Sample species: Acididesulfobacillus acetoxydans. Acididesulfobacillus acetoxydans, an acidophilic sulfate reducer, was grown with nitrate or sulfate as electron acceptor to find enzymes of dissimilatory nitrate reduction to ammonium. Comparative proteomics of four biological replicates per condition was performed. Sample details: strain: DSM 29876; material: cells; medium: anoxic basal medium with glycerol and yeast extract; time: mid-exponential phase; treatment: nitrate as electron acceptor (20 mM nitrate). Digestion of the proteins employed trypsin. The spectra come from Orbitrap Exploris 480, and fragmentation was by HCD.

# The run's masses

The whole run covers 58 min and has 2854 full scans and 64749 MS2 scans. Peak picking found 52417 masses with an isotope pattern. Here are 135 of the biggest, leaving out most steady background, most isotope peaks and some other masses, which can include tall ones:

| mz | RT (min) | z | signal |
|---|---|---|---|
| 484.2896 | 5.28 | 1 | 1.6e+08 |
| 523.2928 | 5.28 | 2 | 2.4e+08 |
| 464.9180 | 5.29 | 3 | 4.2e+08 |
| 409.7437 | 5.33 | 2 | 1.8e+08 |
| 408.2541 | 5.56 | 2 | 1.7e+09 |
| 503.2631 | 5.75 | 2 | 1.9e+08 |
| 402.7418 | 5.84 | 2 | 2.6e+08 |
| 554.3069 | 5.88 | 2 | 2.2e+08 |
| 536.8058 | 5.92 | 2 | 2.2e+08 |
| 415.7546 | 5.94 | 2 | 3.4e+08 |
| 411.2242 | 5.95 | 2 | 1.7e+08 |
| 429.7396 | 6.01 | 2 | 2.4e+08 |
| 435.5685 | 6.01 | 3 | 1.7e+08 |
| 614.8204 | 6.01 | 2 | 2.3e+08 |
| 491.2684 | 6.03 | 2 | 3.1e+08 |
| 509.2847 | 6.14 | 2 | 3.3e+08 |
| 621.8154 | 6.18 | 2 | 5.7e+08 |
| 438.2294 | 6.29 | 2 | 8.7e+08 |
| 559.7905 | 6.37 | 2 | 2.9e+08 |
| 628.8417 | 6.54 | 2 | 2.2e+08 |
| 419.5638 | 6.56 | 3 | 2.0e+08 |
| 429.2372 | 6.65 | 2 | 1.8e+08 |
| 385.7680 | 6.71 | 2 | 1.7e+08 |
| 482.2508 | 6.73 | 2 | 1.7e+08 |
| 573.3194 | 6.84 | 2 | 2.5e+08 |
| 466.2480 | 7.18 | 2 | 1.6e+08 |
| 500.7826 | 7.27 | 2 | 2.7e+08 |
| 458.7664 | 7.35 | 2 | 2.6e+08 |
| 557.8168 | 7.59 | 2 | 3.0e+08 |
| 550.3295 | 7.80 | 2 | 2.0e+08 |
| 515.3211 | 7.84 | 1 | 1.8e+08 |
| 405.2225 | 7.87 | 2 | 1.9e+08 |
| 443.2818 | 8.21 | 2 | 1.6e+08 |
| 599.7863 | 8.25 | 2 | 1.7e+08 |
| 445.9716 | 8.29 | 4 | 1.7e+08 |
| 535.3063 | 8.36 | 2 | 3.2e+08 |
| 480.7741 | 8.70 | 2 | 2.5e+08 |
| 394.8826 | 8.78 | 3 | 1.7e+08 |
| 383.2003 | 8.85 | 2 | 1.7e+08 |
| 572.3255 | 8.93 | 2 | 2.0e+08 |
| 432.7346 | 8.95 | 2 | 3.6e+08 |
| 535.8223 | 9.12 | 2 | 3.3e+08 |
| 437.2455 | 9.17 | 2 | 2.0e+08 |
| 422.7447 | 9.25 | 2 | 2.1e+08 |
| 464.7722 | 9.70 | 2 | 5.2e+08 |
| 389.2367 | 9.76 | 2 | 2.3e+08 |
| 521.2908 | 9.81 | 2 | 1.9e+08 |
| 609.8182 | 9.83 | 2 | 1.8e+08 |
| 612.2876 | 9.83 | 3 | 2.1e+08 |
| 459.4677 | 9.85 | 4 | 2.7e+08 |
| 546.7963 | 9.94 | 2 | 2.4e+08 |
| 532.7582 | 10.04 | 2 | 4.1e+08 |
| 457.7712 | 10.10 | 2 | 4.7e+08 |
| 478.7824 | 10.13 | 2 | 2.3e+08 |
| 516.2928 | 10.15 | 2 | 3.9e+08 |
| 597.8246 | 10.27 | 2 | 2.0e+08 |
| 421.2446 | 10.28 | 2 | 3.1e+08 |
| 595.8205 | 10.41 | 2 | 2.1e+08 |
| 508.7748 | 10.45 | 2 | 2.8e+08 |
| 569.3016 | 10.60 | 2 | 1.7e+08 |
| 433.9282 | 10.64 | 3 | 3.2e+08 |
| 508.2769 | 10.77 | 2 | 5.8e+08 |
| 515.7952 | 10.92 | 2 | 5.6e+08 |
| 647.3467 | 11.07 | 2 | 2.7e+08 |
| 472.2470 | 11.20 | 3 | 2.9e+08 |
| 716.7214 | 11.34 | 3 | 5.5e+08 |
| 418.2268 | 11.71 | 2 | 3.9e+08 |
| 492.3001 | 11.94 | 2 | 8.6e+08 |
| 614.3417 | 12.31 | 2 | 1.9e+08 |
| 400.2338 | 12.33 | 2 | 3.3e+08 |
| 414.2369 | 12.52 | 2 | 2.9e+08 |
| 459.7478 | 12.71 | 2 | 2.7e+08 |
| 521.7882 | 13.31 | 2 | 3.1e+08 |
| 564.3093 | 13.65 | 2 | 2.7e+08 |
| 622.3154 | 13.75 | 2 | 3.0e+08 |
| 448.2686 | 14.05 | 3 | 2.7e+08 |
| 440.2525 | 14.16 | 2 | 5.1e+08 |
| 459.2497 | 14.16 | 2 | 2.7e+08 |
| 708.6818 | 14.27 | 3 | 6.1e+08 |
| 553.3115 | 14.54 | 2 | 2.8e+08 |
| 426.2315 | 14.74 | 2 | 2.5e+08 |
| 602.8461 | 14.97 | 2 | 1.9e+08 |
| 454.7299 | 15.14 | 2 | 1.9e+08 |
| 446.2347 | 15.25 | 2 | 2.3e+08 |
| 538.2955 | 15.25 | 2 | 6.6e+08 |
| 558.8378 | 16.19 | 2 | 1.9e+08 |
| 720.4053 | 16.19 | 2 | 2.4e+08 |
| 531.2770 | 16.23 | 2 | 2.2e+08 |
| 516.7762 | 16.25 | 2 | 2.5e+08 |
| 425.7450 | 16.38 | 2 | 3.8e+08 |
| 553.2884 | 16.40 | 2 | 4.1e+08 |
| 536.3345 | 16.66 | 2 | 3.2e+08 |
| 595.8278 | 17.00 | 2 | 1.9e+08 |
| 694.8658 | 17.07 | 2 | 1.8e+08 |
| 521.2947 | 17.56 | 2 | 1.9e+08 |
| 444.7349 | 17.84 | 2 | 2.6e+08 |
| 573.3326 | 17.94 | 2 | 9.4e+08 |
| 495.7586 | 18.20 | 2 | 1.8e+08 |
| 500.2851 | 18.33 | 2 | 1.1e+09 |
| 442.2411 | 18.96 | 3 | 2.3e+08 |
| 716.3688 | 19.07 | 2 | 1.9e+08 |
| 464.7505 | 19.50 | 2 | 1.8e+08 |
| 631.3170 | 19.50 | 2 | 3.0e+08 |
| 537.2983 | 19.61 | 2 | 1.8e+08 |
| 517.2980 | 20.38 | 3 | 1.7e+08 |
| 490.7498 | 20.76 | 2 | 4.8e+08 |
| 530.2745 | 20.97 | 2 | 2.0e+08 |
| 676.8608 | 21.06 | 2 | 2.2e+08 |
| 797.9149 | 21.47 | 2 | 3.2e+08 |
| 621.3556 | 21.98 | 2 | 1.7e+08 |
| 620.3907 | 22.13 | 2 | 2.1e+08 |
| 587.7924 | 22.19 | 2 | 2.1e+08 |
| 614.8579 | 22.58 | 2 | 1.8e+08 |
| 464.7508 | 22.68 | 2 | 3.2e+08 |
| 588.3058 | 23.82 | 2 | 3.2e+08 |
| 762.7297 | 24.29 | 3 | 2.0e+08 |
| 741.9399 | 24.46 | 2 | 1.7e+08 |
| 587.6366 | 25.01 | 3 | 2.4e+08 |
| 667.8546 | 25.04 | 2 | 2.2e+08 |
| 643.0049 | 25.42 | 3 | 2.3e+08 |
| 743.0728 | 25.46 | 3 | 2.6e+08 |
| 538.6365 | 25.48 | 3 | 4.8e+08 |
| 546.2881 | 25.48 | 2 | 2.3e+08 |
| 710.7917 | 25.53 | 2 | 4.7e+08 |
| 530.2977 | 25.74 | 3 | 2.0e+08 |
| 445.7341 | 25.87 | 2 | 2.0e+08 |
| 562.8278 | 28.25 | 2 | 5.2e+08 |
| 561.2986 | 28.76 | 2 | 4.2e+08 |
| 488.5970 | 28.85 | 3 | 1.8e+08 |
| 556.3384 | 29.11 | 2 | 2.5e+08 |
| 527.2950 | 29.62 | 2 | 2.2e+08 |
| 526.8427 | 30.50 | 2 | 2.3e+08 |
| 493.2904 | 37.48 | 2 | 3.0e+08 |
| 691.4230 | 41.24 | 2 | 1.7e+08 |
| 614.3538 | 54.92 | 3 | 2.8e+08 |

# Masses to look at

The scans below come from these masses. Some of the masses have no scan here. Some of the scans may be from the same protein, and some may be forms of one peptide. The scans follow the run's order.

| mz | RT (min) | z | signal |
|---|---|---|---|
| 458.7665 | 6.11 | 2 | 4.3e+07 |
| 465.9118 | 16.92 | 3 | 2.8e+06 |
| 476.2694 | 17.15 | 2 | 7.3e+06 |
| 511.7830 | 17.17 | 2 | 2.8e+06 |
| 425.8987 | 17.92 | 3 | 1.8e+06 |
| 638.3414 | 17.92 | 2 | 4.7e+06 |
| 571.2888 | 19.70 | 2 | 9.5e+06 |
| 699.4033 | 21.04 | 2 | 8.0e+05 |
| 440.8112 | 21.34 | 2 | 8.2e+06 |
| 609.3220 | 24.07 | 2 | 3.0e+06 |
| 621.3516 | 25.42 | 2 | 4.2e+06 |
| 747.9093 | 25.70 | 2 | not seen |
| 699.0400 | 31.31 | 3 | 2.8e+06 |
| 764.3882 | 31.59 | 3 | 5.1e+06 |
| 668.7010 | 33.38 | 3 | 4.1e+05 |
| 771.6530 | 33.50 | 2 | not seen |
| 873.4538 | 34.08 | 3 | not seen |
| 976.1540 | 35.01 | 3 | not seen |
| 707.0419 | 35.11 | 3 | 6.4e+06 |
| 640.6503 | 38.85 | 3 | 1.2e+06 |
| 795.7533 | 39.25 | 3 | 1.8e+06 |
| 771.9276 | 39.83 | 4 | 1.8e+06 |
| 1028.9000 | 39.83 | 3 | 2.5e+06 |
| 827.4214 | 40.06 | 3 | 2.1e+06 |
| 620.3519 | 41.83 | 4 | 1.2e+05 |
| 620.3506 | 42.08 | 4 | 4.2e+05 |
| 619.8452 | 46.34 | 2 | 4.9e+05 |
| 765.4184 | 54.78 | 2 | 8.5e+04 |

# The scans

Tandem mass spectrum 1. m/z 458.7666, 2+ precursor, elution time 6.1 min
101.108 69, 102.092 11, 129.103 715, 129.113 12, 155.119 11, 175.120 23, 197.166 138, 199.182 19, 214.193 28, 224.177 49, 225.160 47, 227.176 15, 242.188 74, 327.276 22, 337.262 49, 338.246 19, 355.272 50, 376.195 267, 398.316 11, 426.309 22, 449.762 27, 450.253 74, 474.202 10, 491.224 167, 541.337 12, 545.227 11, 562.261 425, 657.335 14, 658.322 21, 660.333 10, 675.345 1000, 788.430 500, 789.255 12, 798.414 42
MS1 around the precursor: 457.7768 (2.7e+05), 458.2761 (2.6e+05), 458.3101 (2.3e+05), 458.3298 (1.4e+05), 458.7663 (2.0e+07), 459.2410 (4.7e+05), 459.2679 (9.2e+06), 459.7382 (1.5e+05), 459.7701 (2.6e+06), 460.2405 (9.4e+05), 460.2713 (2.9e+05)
Marked peaks: {"175.120": "y1", "376.195": "y4", "491.224": "y5", "562.261": "y6", "675.345": "y7", "788.430": "y8", "242.188": "b2", "355.272": "b3", "426.309": "b4", "541.337": "b5", "657.335": "y7-H2O", "658.322": "y7-NH3", "224.177": "b2-H2O", "225.160": "b2-NH3", "337.262": "b3-H2O", "338.246": "b3-NH3", "101.108": "a1", "214.193": "a2", "327.276": "a3", "398.316": "a4", "449.762": "precursor-H2O++", "450.253": "precursor-NH3++", "199.182": "int. LL-CO", "227.176": "int. LL", "129.113": "immonium R"}
Candidate: KLLADGSGR (secure)

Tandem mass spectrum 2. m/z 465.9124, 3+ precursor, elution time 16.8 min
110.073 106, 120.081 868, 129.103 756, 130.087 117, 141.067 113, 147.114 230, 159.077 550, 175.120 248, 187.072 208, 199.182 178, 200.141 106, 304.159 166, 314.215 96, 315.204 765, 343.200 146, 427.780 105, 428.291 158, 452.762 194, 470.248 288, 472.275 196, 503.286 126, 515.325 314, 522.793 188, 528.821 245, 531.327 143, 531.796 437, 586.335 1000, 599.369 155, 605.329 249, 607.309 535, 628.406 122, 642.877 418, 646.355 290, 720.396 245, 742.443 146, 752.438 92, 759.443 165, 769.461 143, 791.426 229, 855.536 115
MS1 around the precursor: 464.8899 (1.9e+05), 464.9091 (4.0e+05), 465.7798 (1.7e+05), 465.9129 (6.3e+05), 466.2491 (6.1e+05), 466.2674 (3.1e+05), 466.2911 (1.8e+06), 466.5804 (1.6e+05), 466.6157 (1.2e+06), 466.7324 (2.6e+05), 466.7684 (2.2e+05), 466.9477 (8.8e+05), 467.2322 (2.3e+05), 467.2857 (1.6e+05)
Marked peaks: {"175.120": "y1", "470.248": "y4", "607.309": "y5", "304.159": "y5++", "720.396": "y6", "791.426": "y7", "452.762": "y8++", "503.286": "y9++", "531.796": "y10++", "605.329": "y11++", "187.072": "b2", "522.793": "y10-H2O++", "159.077": "a2", "343.200": "int. GTLA", "110.073": "immonium H", "120.081": "immonium F"}
Candidate: DAFGTLAIHGTHR (secure)
Likely co-fragmented peptide: AKDKVLNISIPAK, charge 3, m/z 466.29; its peaks: y1 147.114, b2 200.141, y3 315.204, y4 428.291, y5 515.325, y6 628.406, y7 742.443, b7 769.461, y8 855.536

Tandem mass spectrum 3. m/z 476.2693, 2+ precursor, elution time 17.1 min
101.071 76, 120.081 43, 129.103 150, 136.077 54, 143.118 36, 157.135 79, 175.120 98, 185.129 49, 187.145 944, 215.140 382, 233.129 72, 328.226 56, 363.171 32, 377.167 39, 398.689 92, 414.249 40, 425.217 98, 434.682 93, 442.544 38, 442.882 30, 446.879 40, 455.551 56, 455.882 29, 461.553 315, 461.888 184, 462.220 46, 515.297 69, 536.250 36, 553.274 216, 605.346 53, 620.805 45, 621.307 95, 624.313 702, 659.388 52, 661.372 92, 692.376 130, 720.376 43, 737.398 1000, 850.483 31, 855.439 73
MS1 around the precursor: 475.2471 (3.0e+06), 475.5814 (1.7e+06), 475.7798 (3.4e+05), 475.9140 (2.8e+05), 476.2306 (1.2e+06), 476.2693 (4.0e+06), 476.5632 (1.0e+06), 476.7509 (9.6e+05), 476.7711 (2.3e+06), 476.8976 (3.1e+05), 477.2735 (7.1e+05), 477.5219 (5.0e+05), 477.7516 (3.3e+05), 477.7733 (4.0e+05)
Marked peaks: {"175.120": "y1", "425.217": "y3", "553.274": "y4", "624.313": "y5", "737.398": "y6", "850.483": "y7", "215.140": "b2", "328.226": "b3", "536.250": "y4-NH3", "720.376": "y6-NH3", "187.145": "a2", "157.135": "int. LA-CO", "185.129": "int. LA", "363.171": "int. AQY", "101.071": "immonium Q", "136.077": "immonium Y"}
Candidate: TLLAQYSR (secure)

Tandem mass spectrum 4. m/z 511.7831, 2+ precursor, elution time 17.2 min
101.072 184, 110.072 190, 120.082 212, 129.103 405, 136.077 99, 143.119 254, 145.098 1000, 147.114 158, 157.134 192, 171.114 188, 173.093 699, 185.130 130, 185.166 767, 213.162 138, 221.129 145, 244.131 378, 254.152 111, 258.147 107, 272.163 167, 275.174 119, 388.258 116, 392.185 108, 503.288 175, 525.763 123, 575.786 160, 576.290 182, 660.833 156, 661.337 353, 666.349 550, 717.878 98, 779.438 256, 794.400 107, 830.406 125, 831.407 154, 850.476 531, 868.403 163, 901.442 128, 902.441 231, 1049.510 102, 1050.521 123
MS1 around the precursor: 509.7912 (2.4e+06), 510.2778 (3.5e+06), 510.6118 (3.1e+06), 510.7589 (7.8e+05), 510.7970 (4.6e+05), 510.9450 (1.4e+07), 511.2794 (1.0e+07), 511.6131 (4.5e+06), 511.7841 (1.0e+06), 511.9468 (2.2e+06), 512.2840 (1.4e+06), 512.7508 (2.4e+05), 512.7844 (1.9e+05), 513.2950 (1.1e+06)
Marked peaks: {"147.114": "y1", "275.174": "y2", "388.258": "y3", "503.288": "y4", "666.349": "y5", "779.438": "y6", "850.476": "y7", "173.093": "b2", "244.131": "b3", "129.103": "y1-H2O", "258.147": "y2-NH3", "145.098": "a2", "157.134": "int. AI-CO", "185.130": "int. AI", "392.185": "int. IYD", "101.072": "immonium Q", "136.077": "immonium Y"}
Candidate: TAAIYDLQK (secure)

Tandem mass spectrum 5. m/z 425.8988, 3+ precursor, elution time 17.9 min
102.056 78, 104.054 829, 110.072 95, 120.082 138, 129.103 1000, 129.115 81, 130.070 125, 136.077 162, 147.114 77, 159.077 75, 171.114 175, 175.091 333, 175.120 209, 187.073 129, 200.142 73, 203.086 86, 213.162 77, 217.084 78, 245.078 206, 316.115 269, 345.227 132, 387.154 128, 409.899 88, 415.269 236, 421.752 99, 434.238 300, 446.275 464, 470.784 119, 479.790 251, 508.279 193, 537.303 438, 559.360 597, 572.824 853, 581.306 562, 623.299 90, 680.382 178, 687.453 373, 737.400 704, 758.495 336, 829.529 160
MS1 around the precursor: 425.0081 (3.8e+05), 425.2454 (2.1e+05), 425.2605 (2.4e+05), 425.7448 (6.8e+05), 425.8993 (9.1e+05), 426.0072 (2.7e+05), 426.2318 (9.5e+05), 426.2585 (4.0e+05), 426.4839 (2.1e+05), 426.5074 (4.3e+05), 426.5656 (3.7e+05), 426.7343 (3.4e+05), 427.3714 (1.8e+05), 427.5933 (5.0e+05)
Marked peaks: {"175.120": "y1", "345.227": "y3", "446.275": "y4", "559.360": "y5", "687.453": "y6", "758.495": "y7", "829.529": "y8", "415.269": "y8++", "479.790": "y9++", "537.303": "y10++", "572.824": "y11++", "203.086": "b2", "470.784": "y9-H2O++", "175.091": "a2", "159.077": "int. TG", "171.114": "int. GL", "187.073": "int. AD", "200.142": "int. AK", "217.084": "int. DE-CO", "245.078": "int. DE", "316.115": "int. ADE", "387.154": "int. ADEA", "102.056": "immonium E", "104.054": "immonium M", "129.115": "immonium R"}
Candidate: MADEAAKLTGLR (secure)

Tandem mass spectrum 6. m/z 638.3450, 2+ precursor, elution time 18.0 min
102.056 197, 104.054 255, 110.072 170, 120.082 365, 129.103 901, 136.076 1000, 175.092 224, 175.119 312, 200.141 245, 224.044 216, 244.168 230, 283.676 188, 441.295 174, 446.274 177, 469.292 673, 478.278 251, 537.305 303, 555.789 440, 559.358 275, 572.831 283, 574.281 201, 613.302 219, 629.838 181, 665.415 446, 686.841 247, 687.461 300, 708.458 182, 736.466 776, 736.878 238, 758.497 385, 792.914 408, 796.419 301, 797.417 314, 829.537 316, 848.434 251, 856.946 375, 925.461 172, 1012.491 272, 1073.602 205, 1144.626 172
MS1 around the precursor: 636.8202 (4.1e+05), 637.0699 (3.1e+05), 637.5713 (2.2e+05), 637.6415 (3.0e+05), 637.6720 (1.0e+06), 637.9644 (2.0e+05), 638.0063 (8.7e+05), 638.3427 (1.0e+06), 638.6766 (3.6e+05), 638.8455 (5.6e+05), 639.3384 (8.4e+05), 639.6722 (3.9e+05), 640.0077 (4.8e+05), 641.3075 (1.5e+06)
The same neutral mass as scan 5, in a different charge state and at about the same time. Recurring here: scan 5's y1, y4, y5, y6, y7, y8, y10++ and y11++.
Marked peaks: {"175.119": "y1", "446.274": "y4", "559.358": "y5", "687.461": "y6", "758.497": "y7", "829.537": "y8", "1073.602": "y10", "537.305": "y10++", "1144.626": "y11", "572.831": "y11++", "175.092": "a2", "629.838": "precursor-NH3++", "102.056": "immonium E", "104.054": "immonium M"}
Candidate: MADEAAKLTGLR (secure)
Likely co-fragmented peptide: RAQIPVAYSEGFNPHPK, charge 3, m/z 637.67; its peaks: y2 244.168, b4 469.292, y4 478.278, b6 665.415, y7 796.419, y8 925.461, y9 1012.491

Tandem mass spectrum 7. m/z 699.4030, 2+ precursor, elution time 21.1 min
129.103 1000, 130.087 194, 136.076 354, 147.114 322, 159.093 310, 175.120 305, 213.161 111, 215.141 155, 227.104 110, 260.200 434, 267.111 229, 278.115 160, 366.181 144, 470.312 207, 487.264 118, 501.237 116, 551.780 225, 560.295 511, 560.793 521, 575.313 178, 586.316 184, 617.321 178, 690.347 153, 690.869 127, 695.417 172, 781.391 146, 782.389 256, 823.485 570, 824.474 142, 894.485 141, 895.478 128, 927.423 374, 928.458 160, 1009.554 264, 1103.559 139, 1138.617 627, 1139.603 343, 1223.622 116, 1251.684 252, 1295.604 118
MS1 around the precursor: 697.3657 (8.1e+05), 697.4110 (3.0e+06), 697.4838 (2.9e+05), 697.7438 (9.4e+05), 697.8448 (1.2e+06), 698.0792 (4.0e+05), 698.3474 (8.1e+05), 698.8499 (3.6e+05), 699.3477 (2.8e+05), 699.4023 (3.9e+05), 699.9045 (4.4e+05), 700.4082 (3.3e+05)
Marked peaks: {"147.114": "y1", "260.200": "y2", "575.313": "y4", "470.312": "b4", "695.417": "b7", "823.485": "b8", "1009.554": "b9", "1138.617": "b10", "1251.684": "b11", "129.103": "y1-H2O", "130.087": "y1-NH3", "560.793": "b10-H2O++", "159.093": "immonium W"}
Candidate: RVLTPGAQWEIK (secure)

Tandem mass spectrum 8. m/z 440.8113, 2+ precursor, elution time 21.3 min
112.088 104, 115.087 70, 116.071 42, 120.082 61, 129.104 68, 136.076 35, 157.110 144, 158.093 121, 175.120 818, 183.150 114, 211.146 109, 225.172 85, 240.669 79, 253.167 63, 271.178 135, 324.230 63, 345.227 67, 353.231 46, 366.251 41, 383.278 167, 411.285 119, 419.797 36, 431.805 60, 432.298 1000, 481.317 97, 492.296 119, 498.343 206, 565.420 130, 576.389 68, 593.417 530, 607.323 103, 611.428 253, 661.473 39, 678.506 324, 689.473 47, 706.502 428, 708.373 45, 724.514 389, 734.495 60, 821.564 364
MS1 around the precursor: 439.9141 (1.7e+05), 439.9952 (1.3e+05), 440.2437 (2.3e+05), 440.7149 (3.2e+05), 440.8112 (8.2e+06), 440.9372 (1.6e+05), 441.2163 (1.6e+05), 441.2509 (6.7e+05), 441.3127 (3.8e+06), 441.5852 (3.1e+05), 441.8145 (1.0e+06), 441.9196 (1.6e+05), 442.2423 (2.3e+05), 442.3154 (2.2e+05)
Marked peaks: {"175.120": "y1", "498.343": "y4", "611.428": "y5", "724.514": "y6", "383.278": "b3", "240.669": "b4++", "593.417": "b5", "706.502": "b6", "157.110": "y1-H2O", "158.093": "y1-NH3", "271.178": "y2-NH3", "481.317": "y4-NH3", "253.167": "b2-NH3", "366.251": "b3-NH3", "576.389": "b5-NH3", "689.473": "b6-NH3", "565.420": "a5", "678.506": "a6", "431.805": "precursor-H2O++", "432.298": "precursor-NH3++", "183.150": "int. LP-CO", "211.146": "int. LP", "324.230": "int. ILP", "112.088": "immonium R-NH3"}
Candidate: RILPLLR (secure)

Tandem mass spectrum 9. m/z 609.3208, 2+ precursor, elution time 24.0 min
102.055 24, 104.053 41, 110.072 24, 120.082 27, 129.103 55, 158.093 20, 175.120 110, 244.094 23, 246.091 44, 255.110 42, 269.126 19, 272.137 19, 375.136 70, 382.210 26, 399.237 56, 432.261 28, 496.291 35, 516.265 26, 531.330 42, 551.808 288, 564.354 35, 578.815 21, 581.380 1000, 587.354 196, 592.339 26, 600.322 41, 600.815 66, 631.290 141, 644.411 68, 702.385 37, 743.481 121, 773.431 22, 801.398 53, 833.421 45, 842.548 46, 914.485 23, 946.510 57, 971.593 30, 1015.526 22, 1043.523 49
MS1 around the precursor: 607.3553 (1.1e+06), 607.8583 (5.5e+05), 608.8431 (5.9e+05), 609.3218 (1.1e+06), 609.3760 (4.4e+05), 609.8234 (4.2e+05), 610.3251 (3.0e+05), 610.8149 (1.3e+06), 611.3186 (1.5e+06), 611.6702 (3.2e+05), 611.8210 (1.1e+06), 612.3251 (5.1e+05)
Marked peaks: {"175.120": "y1", "587.354": "y5", "702.385": "y6", "833.421": "y7", "946.510": "y8", "551.808": "y9++", "272.137": "b2", "516.265": "b4", "631.290": "b5", "801.398": "b7", "914.485": "b8", "1043.523": "b9", "158.093": "y1-NH3", "399.237": "y3-H2O", "255.110": "b2-NH3", "1015.526": "a9", "600.322": "precursor-H2O++", "600.815": "precursor-NH3++", "102.055": "immonium E", "104.053": "immonium M"}
Candidate: DRLMDGILER (secure)
Likely co-fragmented peptide: MNEVVIVSAVR, charge 2, m/z 608.84; its peaks: b2 246.091, b3 375.136, y4 432.261, y5 531.330, y6 644.411, y7 743.481, y8 842.548, y9 971.593

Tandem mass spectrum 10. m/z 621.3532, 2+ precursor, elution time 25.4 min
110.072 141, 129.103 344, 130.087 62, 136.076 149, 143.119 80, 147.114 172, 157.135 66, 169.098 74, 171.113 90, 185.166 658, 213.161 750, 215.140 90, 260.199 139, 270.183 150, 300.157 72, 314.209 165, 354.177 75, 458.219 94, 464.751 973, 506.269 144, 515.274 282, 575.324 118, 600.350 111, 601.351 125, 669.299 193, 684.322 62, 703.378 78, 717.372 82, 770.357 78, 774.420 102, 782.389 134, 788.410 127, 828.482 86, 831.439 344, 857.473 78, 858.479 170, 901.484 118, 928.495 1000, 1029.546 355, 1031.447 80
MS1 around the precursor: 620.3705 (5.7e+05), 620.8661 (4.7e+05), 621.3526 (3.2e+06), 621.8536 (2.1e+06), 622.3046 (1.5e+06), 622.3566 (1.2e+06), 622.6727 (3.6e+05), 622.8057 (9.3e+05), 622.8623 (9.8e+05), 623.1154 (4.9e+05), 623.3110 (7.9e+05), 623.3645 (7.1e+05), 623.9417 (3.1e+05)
Against scan 7, the neutral mass is about 156.10 Da lighter. Recurring here: scan 7's y1, y2 and y4. Moved by the same mass: scan 7's b4 to 314.209 (b3 here).
Marked peaks: {"147.114": "y1", "260.199": "y2", "575.324": "y4", "703.378": "y5", "774.420": "y6", "831.439": "y7", "928.495": "y8", "464.751": "y8++", "1029.546": "y9", "515.274": "y9++", "213.161": "b2", "314.209": "b3", "129.103": "y1-H2O", "130.087": "y1-NH3", "506.269": "y9-H2O++", "185.166": "a2", "215.140": "int. LT", "354.177": "int. PGAQ", "669.299": "int. PGAQWE"}
Candidate: VLTPGAQWEIK (secure)

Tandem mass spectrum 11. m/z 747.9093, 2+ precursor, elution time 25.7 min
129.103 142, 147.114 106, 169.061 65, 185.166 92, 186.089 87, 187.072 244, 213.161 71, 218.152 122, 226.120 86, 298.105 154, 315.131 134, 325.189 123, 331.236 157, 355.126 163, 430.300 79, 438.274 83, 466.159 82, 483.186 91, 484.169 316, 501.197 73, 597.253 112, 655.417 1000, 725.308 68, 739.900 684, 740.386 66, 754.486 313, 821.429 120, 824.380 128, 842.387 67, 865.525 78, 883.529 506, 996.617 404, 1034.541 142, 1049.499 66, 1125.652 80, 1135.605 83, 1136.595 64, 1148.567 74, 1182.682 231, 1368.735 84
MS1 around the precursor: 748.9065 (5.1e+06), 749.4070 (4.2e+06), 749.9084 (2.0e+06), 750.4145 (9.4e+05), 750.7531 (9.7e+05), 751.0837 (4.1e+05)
Marked peaks: {"821.429": "y7", "1034.541": "y10", "1135.605": "y11", "213.161": "b2", "185.166": "a2"}
Candidate: LVFTGGVAYNQAVR (probable)
Likely co-fragmented peptide: QGEGEIEVPQVLAK, charge 2, m/z 748.91; its peaks: y1 147.114, b2 186.089, y2 218.152, b3 315.131, y3 331.236, y4 430.300, b5 501.197, y6 655.417, y7 754.486, b8 842.387, y8 883.529, y10 1125.652, y13 1368.735

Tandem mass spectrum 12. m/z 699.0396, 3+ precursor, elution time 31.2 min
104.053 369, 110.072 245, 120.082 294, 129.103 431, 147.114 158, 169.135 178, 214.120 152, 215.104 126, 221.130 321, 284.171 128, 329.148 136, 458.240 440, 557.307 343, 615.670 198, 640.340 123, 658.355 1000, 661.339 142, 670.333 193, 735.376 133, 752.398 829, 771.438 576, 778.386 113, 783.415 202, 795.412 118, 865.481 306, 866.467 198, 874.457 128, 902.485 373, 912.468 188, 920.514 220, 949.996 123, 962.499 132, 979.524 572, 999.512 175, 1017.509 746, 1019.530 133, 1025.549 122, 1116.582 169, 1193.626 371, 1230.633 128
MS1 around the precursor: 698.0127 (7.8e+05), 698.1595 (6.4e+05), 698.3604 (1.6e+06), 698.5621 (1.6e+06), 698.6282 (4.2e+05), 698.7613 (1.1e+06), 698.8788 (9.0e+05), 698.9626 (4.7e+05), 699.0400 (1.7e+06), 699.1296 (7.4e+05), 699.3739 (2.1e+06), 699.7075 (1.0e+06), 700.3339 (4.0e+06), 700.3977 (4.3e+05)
Marked peaks: {"147.114": "y1", "284.171": "y2", "458.240": "y4", "557.307": "y5", "658.355": "y6", "771.438": "y7", "902.485": "y8", "1017.509": "y9", "1116.582": "y10", "1230.633": "y11", "661.339": "y18+++", "752.398": "b7", "865.481": "b8", "979.524": "b9", "1193.626": "b11", "129.103": "y1-H2O", "640.340": "y6-H2O", "999.512": "y9-H2O", "778.386": "y14-NH3++", "735.376": "b7-NH3", "962.499": "b9-NH3", "214.120": "int. VN", "215.104": "int. VD", "329.148": "int. VND", "104.053": "immonium M", "110.072": "immonium H"}
Candidate: IPVNVNDLNVDMLTVSSHK (secure)

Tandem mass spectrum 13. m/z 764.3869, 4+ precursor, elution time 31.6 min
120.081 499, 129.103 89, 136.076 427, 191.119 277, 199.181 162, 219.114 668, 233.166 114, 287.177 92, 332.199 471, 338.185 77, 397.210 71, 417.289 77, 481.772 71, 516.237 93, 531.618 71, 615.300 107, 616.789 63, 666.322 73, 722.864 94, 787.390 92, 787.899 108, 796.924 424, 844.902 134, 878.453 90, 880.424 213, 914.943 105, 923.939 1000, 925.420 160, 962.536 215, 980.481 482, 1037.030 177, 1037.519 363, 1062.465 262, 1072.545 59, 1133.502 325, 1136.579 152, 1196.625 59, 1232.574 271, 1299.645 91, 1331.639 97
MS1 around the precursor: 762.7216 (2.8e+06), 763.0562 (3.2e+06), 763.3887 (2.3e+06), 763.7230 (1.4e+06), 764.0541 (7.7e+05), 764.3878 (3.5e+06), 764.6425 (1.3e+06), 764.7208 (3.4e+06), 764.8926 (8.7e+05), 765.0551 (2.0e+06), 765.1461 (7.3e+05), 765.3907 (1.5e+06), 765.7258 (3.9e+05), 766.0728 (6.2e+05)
Marked peaks: {"962.536": "y8", "481.772": "y8++", "796.924": "y14++", "531.618": "y14+++", "878.453": "y15++", "980.481": "b9", "1037.519": "b10", "1136.579": "b11", "1299.645": "b12", "129.103": "y1-H2O", "1232.574": "b22-NH3++", "233.166": "a2", "397.210": "int. PAVE", "120.081": "immonium F", "136.076": "immonium Y"}
Candidate: FLEGHPAVEGVYYPGLESFPQYDLAKK (probable)
Likely co-fragmented peptide: FALISADELVVAHTNENEYR, charge 3, m/z 764.39; its peaks: b2 219.114, b3 332.199, y2 338.185, y8 1062.465, y9 1133.502, y11 1331.639

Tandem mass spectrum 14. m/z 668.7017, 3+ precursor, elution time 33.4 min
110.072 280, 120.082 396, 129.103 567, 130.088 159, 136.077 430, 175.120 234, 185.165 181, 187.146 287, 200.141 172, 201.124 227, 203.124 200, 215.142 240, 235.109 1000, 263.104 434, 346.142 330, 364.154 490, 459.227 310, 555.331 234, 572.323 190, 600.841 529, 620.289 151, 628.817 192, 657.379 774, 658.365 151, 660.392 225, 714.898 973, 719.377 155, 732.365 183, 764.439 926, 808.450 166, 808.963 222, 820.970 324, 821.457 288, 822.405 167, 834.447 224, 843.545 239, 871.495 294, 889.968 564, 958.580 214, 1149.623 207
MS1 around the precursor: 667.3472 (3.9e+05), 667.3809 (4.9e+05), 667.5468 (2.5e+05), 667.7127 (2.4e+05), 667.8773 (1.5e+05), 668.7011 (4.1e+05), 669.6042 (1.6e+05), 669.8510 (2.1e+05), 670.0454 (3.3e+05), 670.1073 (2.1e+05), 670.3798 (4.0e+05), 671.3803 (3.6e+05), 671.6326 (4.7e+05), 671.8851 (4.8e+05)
Marked peaks: {"175.120": "y1", "843.545": "y7", "958.580": "y8", "572.323": "y10++", "600.841": "y11++", "657.379": "y12++", "714.898": "y13++", "764.439": "y14++", "820.970": "y15++", "871.495": "y16++", "263.104": "b2", "364.154": "b3", "346.142": "b3-H2O", "459.227": "b4-H2O", "235.109": "a2", "187.146": "int. TL-CO", "215.142": "int. TL", "120.082": "immonium F"}
Candidate: DFTLVDLGGQDSKIIQVR (secure)

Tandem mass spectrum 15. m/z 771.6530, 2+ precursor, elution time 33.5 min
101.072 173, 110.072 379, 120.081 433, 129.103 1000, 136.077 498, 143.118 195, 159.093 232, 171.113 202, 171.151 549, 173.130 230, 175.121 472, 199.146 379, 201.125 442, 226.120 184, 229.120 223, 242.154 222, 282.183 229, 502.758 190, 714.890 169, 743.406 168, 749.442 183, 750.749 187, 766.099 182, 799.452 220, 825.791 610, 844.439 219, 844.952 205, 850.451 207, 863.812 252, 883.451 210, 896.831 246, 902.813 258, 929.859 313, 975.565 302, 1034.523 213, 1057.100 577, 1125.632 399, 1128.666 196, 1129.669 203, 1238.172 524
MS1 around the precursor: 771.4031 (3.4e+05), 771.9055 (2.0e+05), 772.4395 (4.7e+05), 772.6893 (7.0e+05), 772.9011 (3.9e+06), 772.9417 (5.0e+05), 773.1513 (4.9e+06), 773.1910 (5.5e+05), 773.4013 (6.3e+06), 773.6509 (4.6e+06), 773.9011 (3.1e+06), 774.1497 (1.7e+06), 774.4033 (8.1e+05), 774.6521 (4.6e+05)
Marked peaks: none
Candidate: none found

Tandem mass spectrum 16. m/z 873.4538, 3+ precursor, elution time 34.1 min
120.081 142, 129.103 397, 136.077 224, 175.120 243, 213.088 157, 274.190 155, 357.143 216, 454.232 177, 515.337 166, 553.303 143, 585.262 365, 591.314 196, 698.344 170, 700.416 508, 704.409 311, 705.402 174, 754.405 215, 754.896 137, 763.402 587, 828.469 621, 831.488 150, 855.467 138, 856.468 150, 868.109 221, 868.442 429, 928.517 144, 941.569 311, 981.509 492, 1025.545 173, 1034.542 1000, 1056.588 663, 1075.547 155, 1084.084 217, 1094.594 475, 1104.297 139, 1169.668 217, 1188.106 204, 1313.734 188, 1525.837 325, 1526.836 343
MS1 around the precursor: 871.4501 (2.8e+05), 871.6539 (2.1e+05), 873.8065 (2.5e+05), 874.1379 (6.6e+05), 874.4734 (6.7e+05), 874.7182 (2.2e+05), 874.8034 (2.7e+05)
Marked peaks: none
Candidate: no confident match

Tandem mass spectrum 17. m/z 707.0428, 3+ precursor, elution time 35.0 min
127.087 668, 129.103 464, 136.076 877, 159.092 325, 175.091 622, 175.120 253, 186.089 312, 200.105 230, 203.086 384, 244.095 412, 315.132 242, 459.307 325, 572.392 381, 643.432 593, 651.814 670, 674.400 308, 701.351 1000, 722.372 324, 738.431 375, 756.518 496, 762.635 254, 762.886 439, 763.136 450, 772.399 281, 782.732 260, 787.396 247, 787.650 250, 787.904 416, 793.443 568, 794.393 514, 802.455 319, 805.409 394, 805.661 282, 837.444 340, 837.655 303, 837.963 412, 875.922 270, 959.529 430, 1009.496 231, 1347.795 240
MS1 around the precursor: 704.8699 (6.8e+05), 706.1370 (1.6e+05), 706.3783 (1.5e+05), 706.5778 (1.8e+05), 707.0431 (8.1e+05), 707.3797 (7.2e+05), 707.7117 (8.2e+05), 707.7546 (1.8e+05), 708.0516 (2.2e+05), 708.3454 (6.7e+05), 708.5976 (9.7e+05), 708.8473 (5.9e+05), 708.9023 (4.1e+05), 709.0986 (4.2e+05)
Marked peaks: {"175.120": "y1", "459.307": "y4", "572.392": "y5", "643.432": "y6", "756.518": "y7", "203.086": "b2", "793.443": "y14-NH3++", "175.091": "a2", "315.132": "int. DQA", "136.076": "immonium Y"}
Candidate: AMDQAQQAYNELLALGVKR (probable)

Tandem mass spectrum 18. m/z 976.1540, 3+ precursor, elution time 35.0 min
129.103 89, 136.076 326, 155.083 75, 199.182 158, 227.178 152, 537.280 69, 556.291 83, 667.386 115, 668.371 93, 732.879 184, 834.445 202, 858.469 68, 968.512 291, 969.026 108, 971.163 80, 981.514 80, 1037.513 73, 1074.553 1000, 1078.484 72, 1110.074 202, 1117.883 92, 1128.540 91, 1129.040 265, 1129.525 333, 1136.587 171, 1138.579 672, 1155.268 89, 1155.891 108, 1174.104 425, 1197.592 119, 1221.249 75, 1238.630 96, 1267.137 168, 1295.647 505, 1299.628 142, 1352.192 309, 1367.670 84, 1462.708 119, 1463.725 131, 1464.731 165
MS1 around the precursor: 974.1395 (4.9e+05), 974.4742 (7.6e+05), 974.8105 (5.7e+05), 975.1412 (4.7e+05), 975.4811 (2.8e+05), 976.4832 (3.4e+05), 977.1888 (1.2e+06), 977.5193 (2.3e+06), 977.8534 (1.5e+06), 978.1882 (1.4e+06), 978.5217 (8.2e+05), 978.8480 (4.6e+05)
Compared with scan 13, this peptide measures about 128.08 Da lighter. The peaks in common include that scan's b10, b11 and b12. Shifted by that mass, divided by the ion's charge: that scan's y8 to 834.445 (y7 here), y14++ to 732.879 (y13++ here).
Marked peaks: {"834.445": "y7", "981.514": "y8", "1197.592": "y10", "1367.670": "y12", "1464.731": "y13", "732.879": "y13++", "1037.513": "b10", "1136.587": "b11", "1299.628": "b12", "1462.708": "b13", "129.103": "y1-H2O", "1463.725": "precursor++", "136.076": "immonium Y"}
Candidate: FLEGHPAVEGVYYPGLESFPQYDLAK (probable)

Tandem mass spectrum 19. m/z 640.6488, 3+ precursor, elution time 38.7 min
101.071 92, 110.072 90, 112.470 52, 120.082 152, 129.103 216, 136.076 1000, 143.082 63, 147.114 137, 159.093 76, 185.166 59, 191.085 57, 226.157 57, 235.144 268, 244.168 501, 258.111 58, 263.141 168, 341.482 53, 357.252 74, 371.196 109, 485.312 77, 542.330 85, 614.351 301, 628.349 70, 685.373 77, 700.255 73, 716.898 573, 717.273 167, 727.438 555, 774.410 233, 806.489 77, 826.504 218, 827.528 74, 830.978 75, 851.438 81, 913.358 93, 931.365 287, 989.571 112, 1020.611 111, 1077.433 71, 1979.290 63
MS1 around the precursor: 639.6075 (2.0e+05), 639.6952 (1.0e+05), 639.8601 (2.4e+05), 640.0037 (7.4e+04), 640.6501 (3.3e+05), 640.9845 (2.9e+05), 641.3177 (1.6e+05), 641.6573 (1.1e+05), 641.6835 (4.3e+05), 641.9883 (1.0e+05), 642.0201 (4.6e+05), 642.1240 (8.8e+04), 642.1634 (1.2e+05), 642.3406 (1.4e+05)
Marked peaks: {"147.114": "y1", "244.168": "y2", "357.252": "y3", "485.312": "y4", "614.351": "y5", "727.438": "y6", "826.504": "y7", "989.571": "y8", "717.273": "b6", "931.365": "b8", "129.103": "y1-H2O", "226.157": "y2-H2O", "700.255": "b6-NH3", "913.358": "b8-H2O", "101.071": "a1", "235.144": "int. YV-CO", "258.111": "int. EQ", "263.141": "int. YV", "371.196": "int. LEQ", "136.076": "immonium Y"}
Candidate: QNTEEDVDYVLEQLPK (secure)

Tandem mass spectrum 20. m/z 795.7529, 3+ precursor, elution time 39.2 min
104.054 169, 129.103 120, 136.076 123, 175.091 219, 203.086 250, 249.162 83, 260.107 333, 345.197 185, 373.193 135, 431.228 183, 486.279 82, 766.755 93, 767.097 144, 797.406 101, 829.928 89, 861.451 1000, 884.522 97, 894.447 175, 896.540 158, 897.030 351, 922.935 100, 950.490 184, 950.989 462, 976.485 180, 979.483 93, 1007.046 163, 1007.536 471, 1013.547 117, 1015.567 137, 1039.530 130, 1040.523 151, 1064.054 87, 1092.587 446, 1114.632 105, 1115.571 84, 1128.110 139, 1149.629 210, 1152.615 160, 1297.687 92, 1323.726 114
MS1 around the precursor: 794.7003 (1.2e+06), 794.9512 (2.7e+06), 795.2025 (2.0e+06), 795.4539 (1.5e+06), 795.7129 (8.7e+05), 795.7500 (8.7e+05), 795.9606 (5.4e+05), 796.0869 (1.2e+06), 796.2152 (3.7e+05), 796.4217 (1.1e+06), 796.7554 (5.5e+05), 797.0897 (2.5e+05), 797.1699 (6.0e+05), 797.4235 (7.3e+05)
Marked peaks: {"861.451": "y7", "431.228": "y7++", "976.485": "y8", "950.490": "y15++", "1007.046": "y16++", "203.086": "b2", "260.107": "b3", "373.193": "b4", "486.279": "b5", "884.522": "b8", "1013.547": "b9", "1092.587": "b10-H2O", "175.091": "a2", "345.197": "a4", "104.054": "immonium M", "136.076": "immonium Y"}
Candidate: MAGLLLEREPWLDPYLRPES (probable)

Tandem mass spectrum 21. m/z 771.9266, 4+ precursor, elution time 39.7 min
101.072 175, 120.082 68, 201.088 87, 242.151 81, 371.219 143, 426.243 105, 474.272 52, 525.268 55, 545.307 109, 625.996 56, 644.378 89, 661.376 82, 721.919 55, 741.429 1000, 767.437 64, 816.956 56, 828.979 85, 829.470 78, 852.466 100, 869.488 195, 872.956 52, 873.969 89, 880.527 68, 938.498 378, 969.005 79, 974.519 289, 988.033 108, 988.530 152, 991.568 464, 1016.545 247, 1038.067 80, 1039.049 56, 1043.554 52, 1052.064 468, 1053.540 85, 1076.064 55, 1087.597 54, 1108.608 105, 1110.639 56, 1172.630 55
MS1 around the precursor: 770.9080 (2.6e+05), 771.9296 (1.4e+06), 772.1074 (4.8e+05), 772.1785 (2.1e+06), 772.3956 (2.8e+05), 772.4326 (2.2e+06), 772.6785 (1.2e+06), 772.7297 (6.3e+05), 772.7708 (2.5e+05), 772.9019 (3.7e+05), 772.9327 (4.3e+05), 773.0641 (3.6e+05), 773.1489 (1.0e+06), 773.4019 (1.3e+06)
Marked peaks: {"474.272": "y4", "545.307": "y5", "644.378": "y6", "741.429": "y7", "371.219": "y7++", "869.488": "y8", "1110.639": "y11", "767.437": "b7", "880.527": "b8", "816.956": "b15++", "873.969": "b16++", "938.498": "b17++", "625.996": "b17+++", "988.033": "b18++", "1016.545": "b19++", "1052.064": "b20++", "1108.608": "b21++", "1172.630": "b22++", "852.466": "y8-NH3", "426.243": "y8-H2O++", "661.376": "y13-NH3++", "1043.554": "b20-NH3++", "201.088": "int. AE", "242.151": "int. IQ", "101.072": "immonium Q", "988.530": "b18++ isotope"}
Candidate: AIRPDTILLSVMHANNEVGAIQPVAEIGR (probable)

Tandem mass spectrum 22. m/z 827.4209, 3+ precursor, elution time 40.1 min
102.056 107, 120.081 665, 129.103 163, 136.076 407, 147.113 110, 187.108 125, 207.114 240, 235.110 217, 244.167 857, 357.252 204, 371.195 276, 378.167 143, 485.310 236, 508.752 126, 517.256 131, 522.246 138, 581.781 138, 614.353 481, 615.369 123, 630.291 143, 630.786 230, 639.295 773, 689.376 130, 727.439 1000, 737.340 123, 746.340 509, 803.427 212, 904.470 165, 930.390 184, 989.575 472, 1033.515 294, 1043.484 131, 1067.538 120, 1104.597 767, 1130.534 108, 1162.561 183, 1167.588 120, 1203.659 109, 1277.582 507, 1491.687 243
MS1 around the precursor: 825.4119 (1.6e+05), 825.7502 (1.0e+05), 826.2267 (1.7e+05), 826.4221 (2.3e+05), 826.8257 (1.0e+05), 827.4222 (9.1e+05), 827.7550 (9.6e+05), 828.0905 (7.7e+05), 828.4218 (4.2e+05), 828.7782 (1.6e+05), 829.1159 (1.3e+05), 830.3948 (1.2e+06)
Relative to scan 19, the neutral mass is about 560.32 Da heavier. Recurring here: that scan's y1, y2, y3, y4, y5, y6 and y8. Shifted by that mass: scan 19's b6 to 1277.582 (b11 here), b8 to 1491.687 (b13 here).
Marked peaks: {"147.113": "y1", "244.167": "y2", "357.252": "y3", "485.310": "y4", "614.353": "y5", "727.439": "y6", "989.575": "y8", "1104.597": "y9", "1203.659": "y10", "235.110": "b2", "689.376": "b6", "803.427": "b7", "904.470": "b8", "1033.515": "b9", "517.256": "b9++", "1162.561": "b10", "581.781": "b10++", "1277.582": "b11", "639.295": "b11++", "1491.687": "b13", "746.340": "b13++", "1167.588": "b20++", "129.103": "y1-H2O", "508.752": "b9-NH3++", "630.291": "b11-H2O++", "630.786": "b11-NH3++", "737.340": "b13-H2O++", "207.114": "a2", "371.195": "int. LEQ", "378.167": "int. VDY", "102.056": "immonium E", "120.081": "immonium F", "136.076": "immonium Y"}
Candidate: FSLGRQNTEEDVDYVLEQLPK (secure)

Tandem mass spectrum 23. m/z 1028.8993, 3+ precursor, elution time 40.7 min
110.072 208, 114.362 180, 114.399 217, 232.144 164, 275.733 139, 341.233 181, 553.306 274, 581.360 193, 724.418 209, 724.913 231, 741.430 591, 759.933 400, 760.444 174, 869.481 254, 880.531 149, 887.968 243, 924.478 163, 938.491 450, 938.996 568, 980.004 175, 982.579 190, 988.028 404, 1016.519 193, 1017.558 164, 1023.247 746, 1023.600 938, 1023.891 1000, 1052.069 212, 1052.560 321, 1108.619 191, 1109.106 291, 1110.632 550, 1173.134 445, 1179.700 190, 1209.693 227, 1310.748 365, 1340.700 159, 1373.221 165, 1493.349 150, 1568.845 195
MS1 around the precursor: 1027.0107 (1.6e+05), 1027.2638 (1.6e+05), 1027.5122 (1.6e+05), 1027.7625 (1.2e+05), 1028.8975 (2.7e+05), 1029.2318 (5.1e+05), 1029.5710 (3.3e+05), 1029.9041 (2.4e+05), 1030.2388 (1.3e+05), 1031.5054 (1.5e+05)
The same neutral mass as scan 21, in a different charge state. Recurring here: scan 21's b8, b17++, b18++, b20++, y7, y8 and y11.
Marked peaks: {"232.144": "y2", "741.430": "y7", "869.481": "y8", "982.579": "y9", "1110.632": "y11", "1209.693": "y12", "887.968": "y17++", "341.233": "b3", "553.306": "b5", "880.531": "b8", "1179.700": "b11", "1310.748": "b12", "724.418": "b13++", "759.933": "b14++", "938.491": "b17++", "988.028": "b18++", "1016.519": "b19++", "1052.069": "b20++", "581.360": "b11-H2O++", "110.072": "immonium H", "724.913": "b13++ isotope", "938.996": "b17++ isotope"}
Candidate: AIRPDTILLSVMHANNEVGAIQPVAEIGR (secure)

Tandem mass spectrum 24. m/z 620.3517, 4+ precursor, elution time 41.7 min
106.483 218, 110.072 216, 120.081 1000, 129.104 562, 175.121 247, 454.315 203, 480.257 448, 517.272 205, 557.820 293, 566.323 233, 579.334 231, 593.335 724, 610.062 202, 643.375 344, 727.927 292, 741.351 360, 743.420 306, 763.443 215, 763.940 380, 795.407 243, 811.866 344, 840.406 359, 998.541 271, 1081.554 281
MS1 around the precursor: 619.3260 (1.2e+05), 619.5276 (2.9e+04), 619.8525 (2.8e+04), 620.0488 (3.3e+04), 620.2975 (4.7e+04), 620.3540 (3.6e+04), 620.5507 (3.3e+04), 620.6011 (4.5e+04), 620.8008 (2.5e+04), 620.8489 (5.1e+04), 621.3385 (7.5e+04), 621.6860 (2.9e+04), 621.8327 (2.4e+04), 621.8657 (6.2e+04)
Marked peaks: {"175.121": "y1", "517.272": "y4", "557.820": "y10++", "593.335": "y11++", "727.927": "y14++", "763.443": "y15++", "840.406": "b8", "1081.554": "b11", "110.072": "immonium H", "120.081": "immonium F", "763.940": "y15++ isotope"}
Candidate: FLNGHGDVIAGLVAGGKELIDQVR (probable)

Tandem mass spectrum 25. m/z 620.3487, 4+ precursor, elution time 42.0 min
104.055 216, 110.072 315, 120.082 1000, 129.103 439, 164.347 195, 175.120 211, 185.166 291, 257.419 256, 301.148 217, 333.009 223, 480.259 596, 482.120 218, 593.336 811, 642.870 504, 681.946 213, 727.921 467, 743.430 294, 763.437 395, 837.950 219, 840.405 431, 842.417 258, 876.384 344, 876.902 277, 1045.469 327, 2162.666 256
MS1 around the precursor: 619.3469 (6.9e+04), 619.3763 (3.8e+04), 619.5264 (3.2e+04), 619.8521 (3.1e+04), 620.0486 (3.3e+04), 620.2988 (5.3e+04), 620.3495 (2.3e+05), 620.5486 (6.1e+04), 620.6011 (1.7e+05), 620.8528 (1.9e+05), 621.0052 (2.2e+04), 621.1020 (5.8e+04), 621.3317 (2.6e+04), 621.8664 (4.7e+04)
Same precursor as scan 24 and at about the same time. Shared peaks include that scan's b8, y1, y11++, y14++ and y15++.
Marked peaks: {"175.120": "y1", "743.430": "y6", "593.336": "y11++", "642.870": "y12++", "727.921": "y14++", "763.437": "y15++", "840.405": "b8", "110.072": "immonium H", "120.082": "immonium F"}
Candidate: FLNGHGDVIAGLVAGGKELIDQVR (probable)

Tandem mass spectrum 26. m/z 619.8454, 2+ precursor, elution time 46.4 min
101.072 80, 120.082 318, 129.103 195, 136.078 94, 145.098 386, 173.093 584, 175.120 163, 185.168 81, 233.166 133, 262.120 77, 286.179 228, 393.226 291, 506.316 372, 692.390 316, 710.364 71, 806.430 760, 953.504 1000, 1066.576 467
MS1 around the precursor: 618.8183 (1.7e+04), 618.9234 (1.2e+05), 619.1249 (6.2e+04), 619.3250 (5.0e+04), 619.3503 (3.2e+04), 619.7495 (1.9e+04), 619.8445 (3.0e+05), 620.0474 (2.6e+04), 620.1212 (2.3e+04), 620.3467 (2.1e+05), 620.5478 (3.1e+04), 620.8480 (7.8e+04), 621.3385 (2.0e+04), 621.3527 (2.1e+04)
Marked peaks: {"175.120": "y1", "393.226": "y3", "506.316": "y4", "692.390": "y5", "806.430": "y6", "953.504": "y7", "1066.576": "y8", "173.093": "b2", "286.179": "b3", "145.098": "a2", "262.120": "int. FN", "120.082": "immonium F"}
Candidate: TALFNWLFAR (secure)

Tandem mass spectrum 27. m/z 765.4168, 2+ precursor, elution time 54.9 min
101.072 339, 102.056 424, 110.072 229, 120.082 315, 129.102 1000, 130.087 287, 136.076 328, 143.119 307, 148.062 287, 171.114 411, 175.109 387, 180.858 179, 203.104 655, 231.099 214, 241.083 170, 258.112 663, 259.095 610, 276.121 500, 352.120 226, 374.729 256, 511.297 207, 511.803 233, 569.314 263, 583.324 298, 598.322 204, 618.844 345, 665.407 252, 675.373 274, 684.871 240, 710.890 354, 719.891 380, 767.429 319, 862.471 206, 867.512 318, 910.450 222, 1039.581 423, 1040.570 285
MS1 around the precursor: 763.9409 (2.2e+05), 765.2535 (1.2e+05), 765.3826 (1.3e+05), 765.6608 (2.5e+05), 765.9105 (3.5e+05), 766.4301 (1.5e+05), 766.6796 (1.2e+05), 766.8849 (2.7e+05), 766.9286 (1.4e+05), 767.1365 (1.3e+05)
Marked peaks: none
Candidate: no reliable match

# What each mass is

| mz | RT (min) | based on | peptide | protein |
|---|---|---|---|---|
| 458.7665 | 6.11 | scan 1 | KLLADGSGR | Activator of (R)-2-hydroxyglutaryl-CoA dehydratase (A0A8S0X2U2) |
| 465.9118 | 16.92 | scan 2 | DAFGTLAIHGTHR | L-methionine gamma-lyase (A0A8S0VW61) |
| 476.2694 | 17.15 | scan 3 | TLLAQYSR | thyX |
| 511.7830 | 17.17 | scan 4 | TAAIYDLQK | gltX |
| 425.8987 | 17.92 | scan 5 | MADEAAKLTGLR | iscS |
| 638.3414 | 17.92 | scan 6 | MADEAAKLTGLR | iscS |
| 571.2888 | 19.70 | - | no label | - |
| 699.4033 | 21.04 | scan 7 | RVLTPGAQWEIK | thyX |
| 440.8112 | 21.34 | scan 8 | RILPLLR | Activator of (R)-2-hydroxyglutaryl-CoA dehydratase (A0A8S0X2U2) |
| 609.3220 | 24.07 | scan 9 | DRLMDGILER | iscS |
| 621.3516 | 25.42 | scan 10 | VLTPGAQWEIK | thyX |
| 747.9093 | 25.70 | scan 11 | LVFTGGVAYNQAVR | Activator of (R)-2-hydroxyglutaryl-CoA dehydratase (A0A8S0X2U2) |
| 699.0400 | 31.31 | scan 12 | IPVNVNDLNVDMLTVSSHK | iscS |
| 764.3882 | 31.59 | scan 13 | FLEGHPAVEGVYYPGLESFPQYDLAKK | L-methionine gamma-lyase (A0A8S0VW61) |
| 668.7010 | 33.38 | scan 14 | DFTLVDLGGQDSKIIQVR | Activator of (R)-2-hydroxyglutaryl-CoA dehydratase (A0A8S0X2U2) |
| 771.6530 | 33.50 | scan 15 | no label | - |
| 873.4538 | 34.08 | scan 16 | no label | - |
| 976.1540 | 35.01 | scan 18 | FLEGHPAVEGVYYPGLESFPQYDLAK | L-methionine gamma-lyase (A0A8S0VW61) |
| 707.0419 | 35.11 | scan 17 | AMDQAQQAYNELLALGVKR | thyX |
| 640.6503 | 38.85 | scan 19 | QNTEEDVDYVLEQLPK | iscS |
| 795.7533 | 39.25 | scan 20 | MAGLLLEREPWLDPYLRPES | thyX |
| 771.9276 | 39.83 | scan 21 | AIRPDTILLSVMHANNEVGAIQPVAEIGR | iscS |
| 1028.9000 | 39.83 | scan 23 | AIRPDTILLSVMHANNEVGAIQPVAEIGR | iscS |
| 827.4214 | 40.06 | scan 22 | FSLGRQNTEEDVDYVLEQLPK | iscS |
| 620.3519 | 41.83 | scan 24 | FLNGHGDVIAGLVAGGKELIDQVR | L-methionine gamma-lyase (A0A8S0VW61) |
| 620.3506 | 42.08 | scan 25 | FLNGHGDVIAGLVAGGKELIDQVR | L-methionine gamma-lyase (A0A8S0VW61) |
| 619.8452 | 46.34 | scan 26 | TALFNWLFAR | gltX |
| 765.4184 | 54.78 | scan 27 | no label | - |

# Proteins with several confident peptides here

- Scans 1, 8, 11 and 14: 4 peptides of Activator of (R)-2-hydroxyglutaryl-CoA dehydratase (DEACI_0126, A0A8S0X2U2). These scans cover residues 171-188, 269-275 and 282-304 of its 326 residues.
- Scans 2, 13, 18, 24 and 25: 4 peptides of L-methionine gamma-lyase (DEACI_1066, A0A8S0VW61). These scans cover residues 7-19, 211-234 and 278-304 of its 398 residues.
- Scans 3, 7, 10, 17 and 20: 5 peptides of Flavin-dependent thymidylate synthase (thyX, A0A8S0WLM2). These scans cover residues 73-80, 125-143, 174-185 and 191-210 of its 210 residues.
- Scans 4 and 26: 2 peptides of Glutamate--tRNA ligase (gltX, A0A8S0XXG8). These scans cover residues 23-32 and 310-318 of its 496 residues.
- Scans 5, 6, 9, 12, 19, 21, 22 and 23: 6 peptides of Cysteine desulfurase IscS (iscS, A0A8S0WNZ6). These scans cover residues 136-164, 184-202, 257-278 and 353-373 of its 395 residues.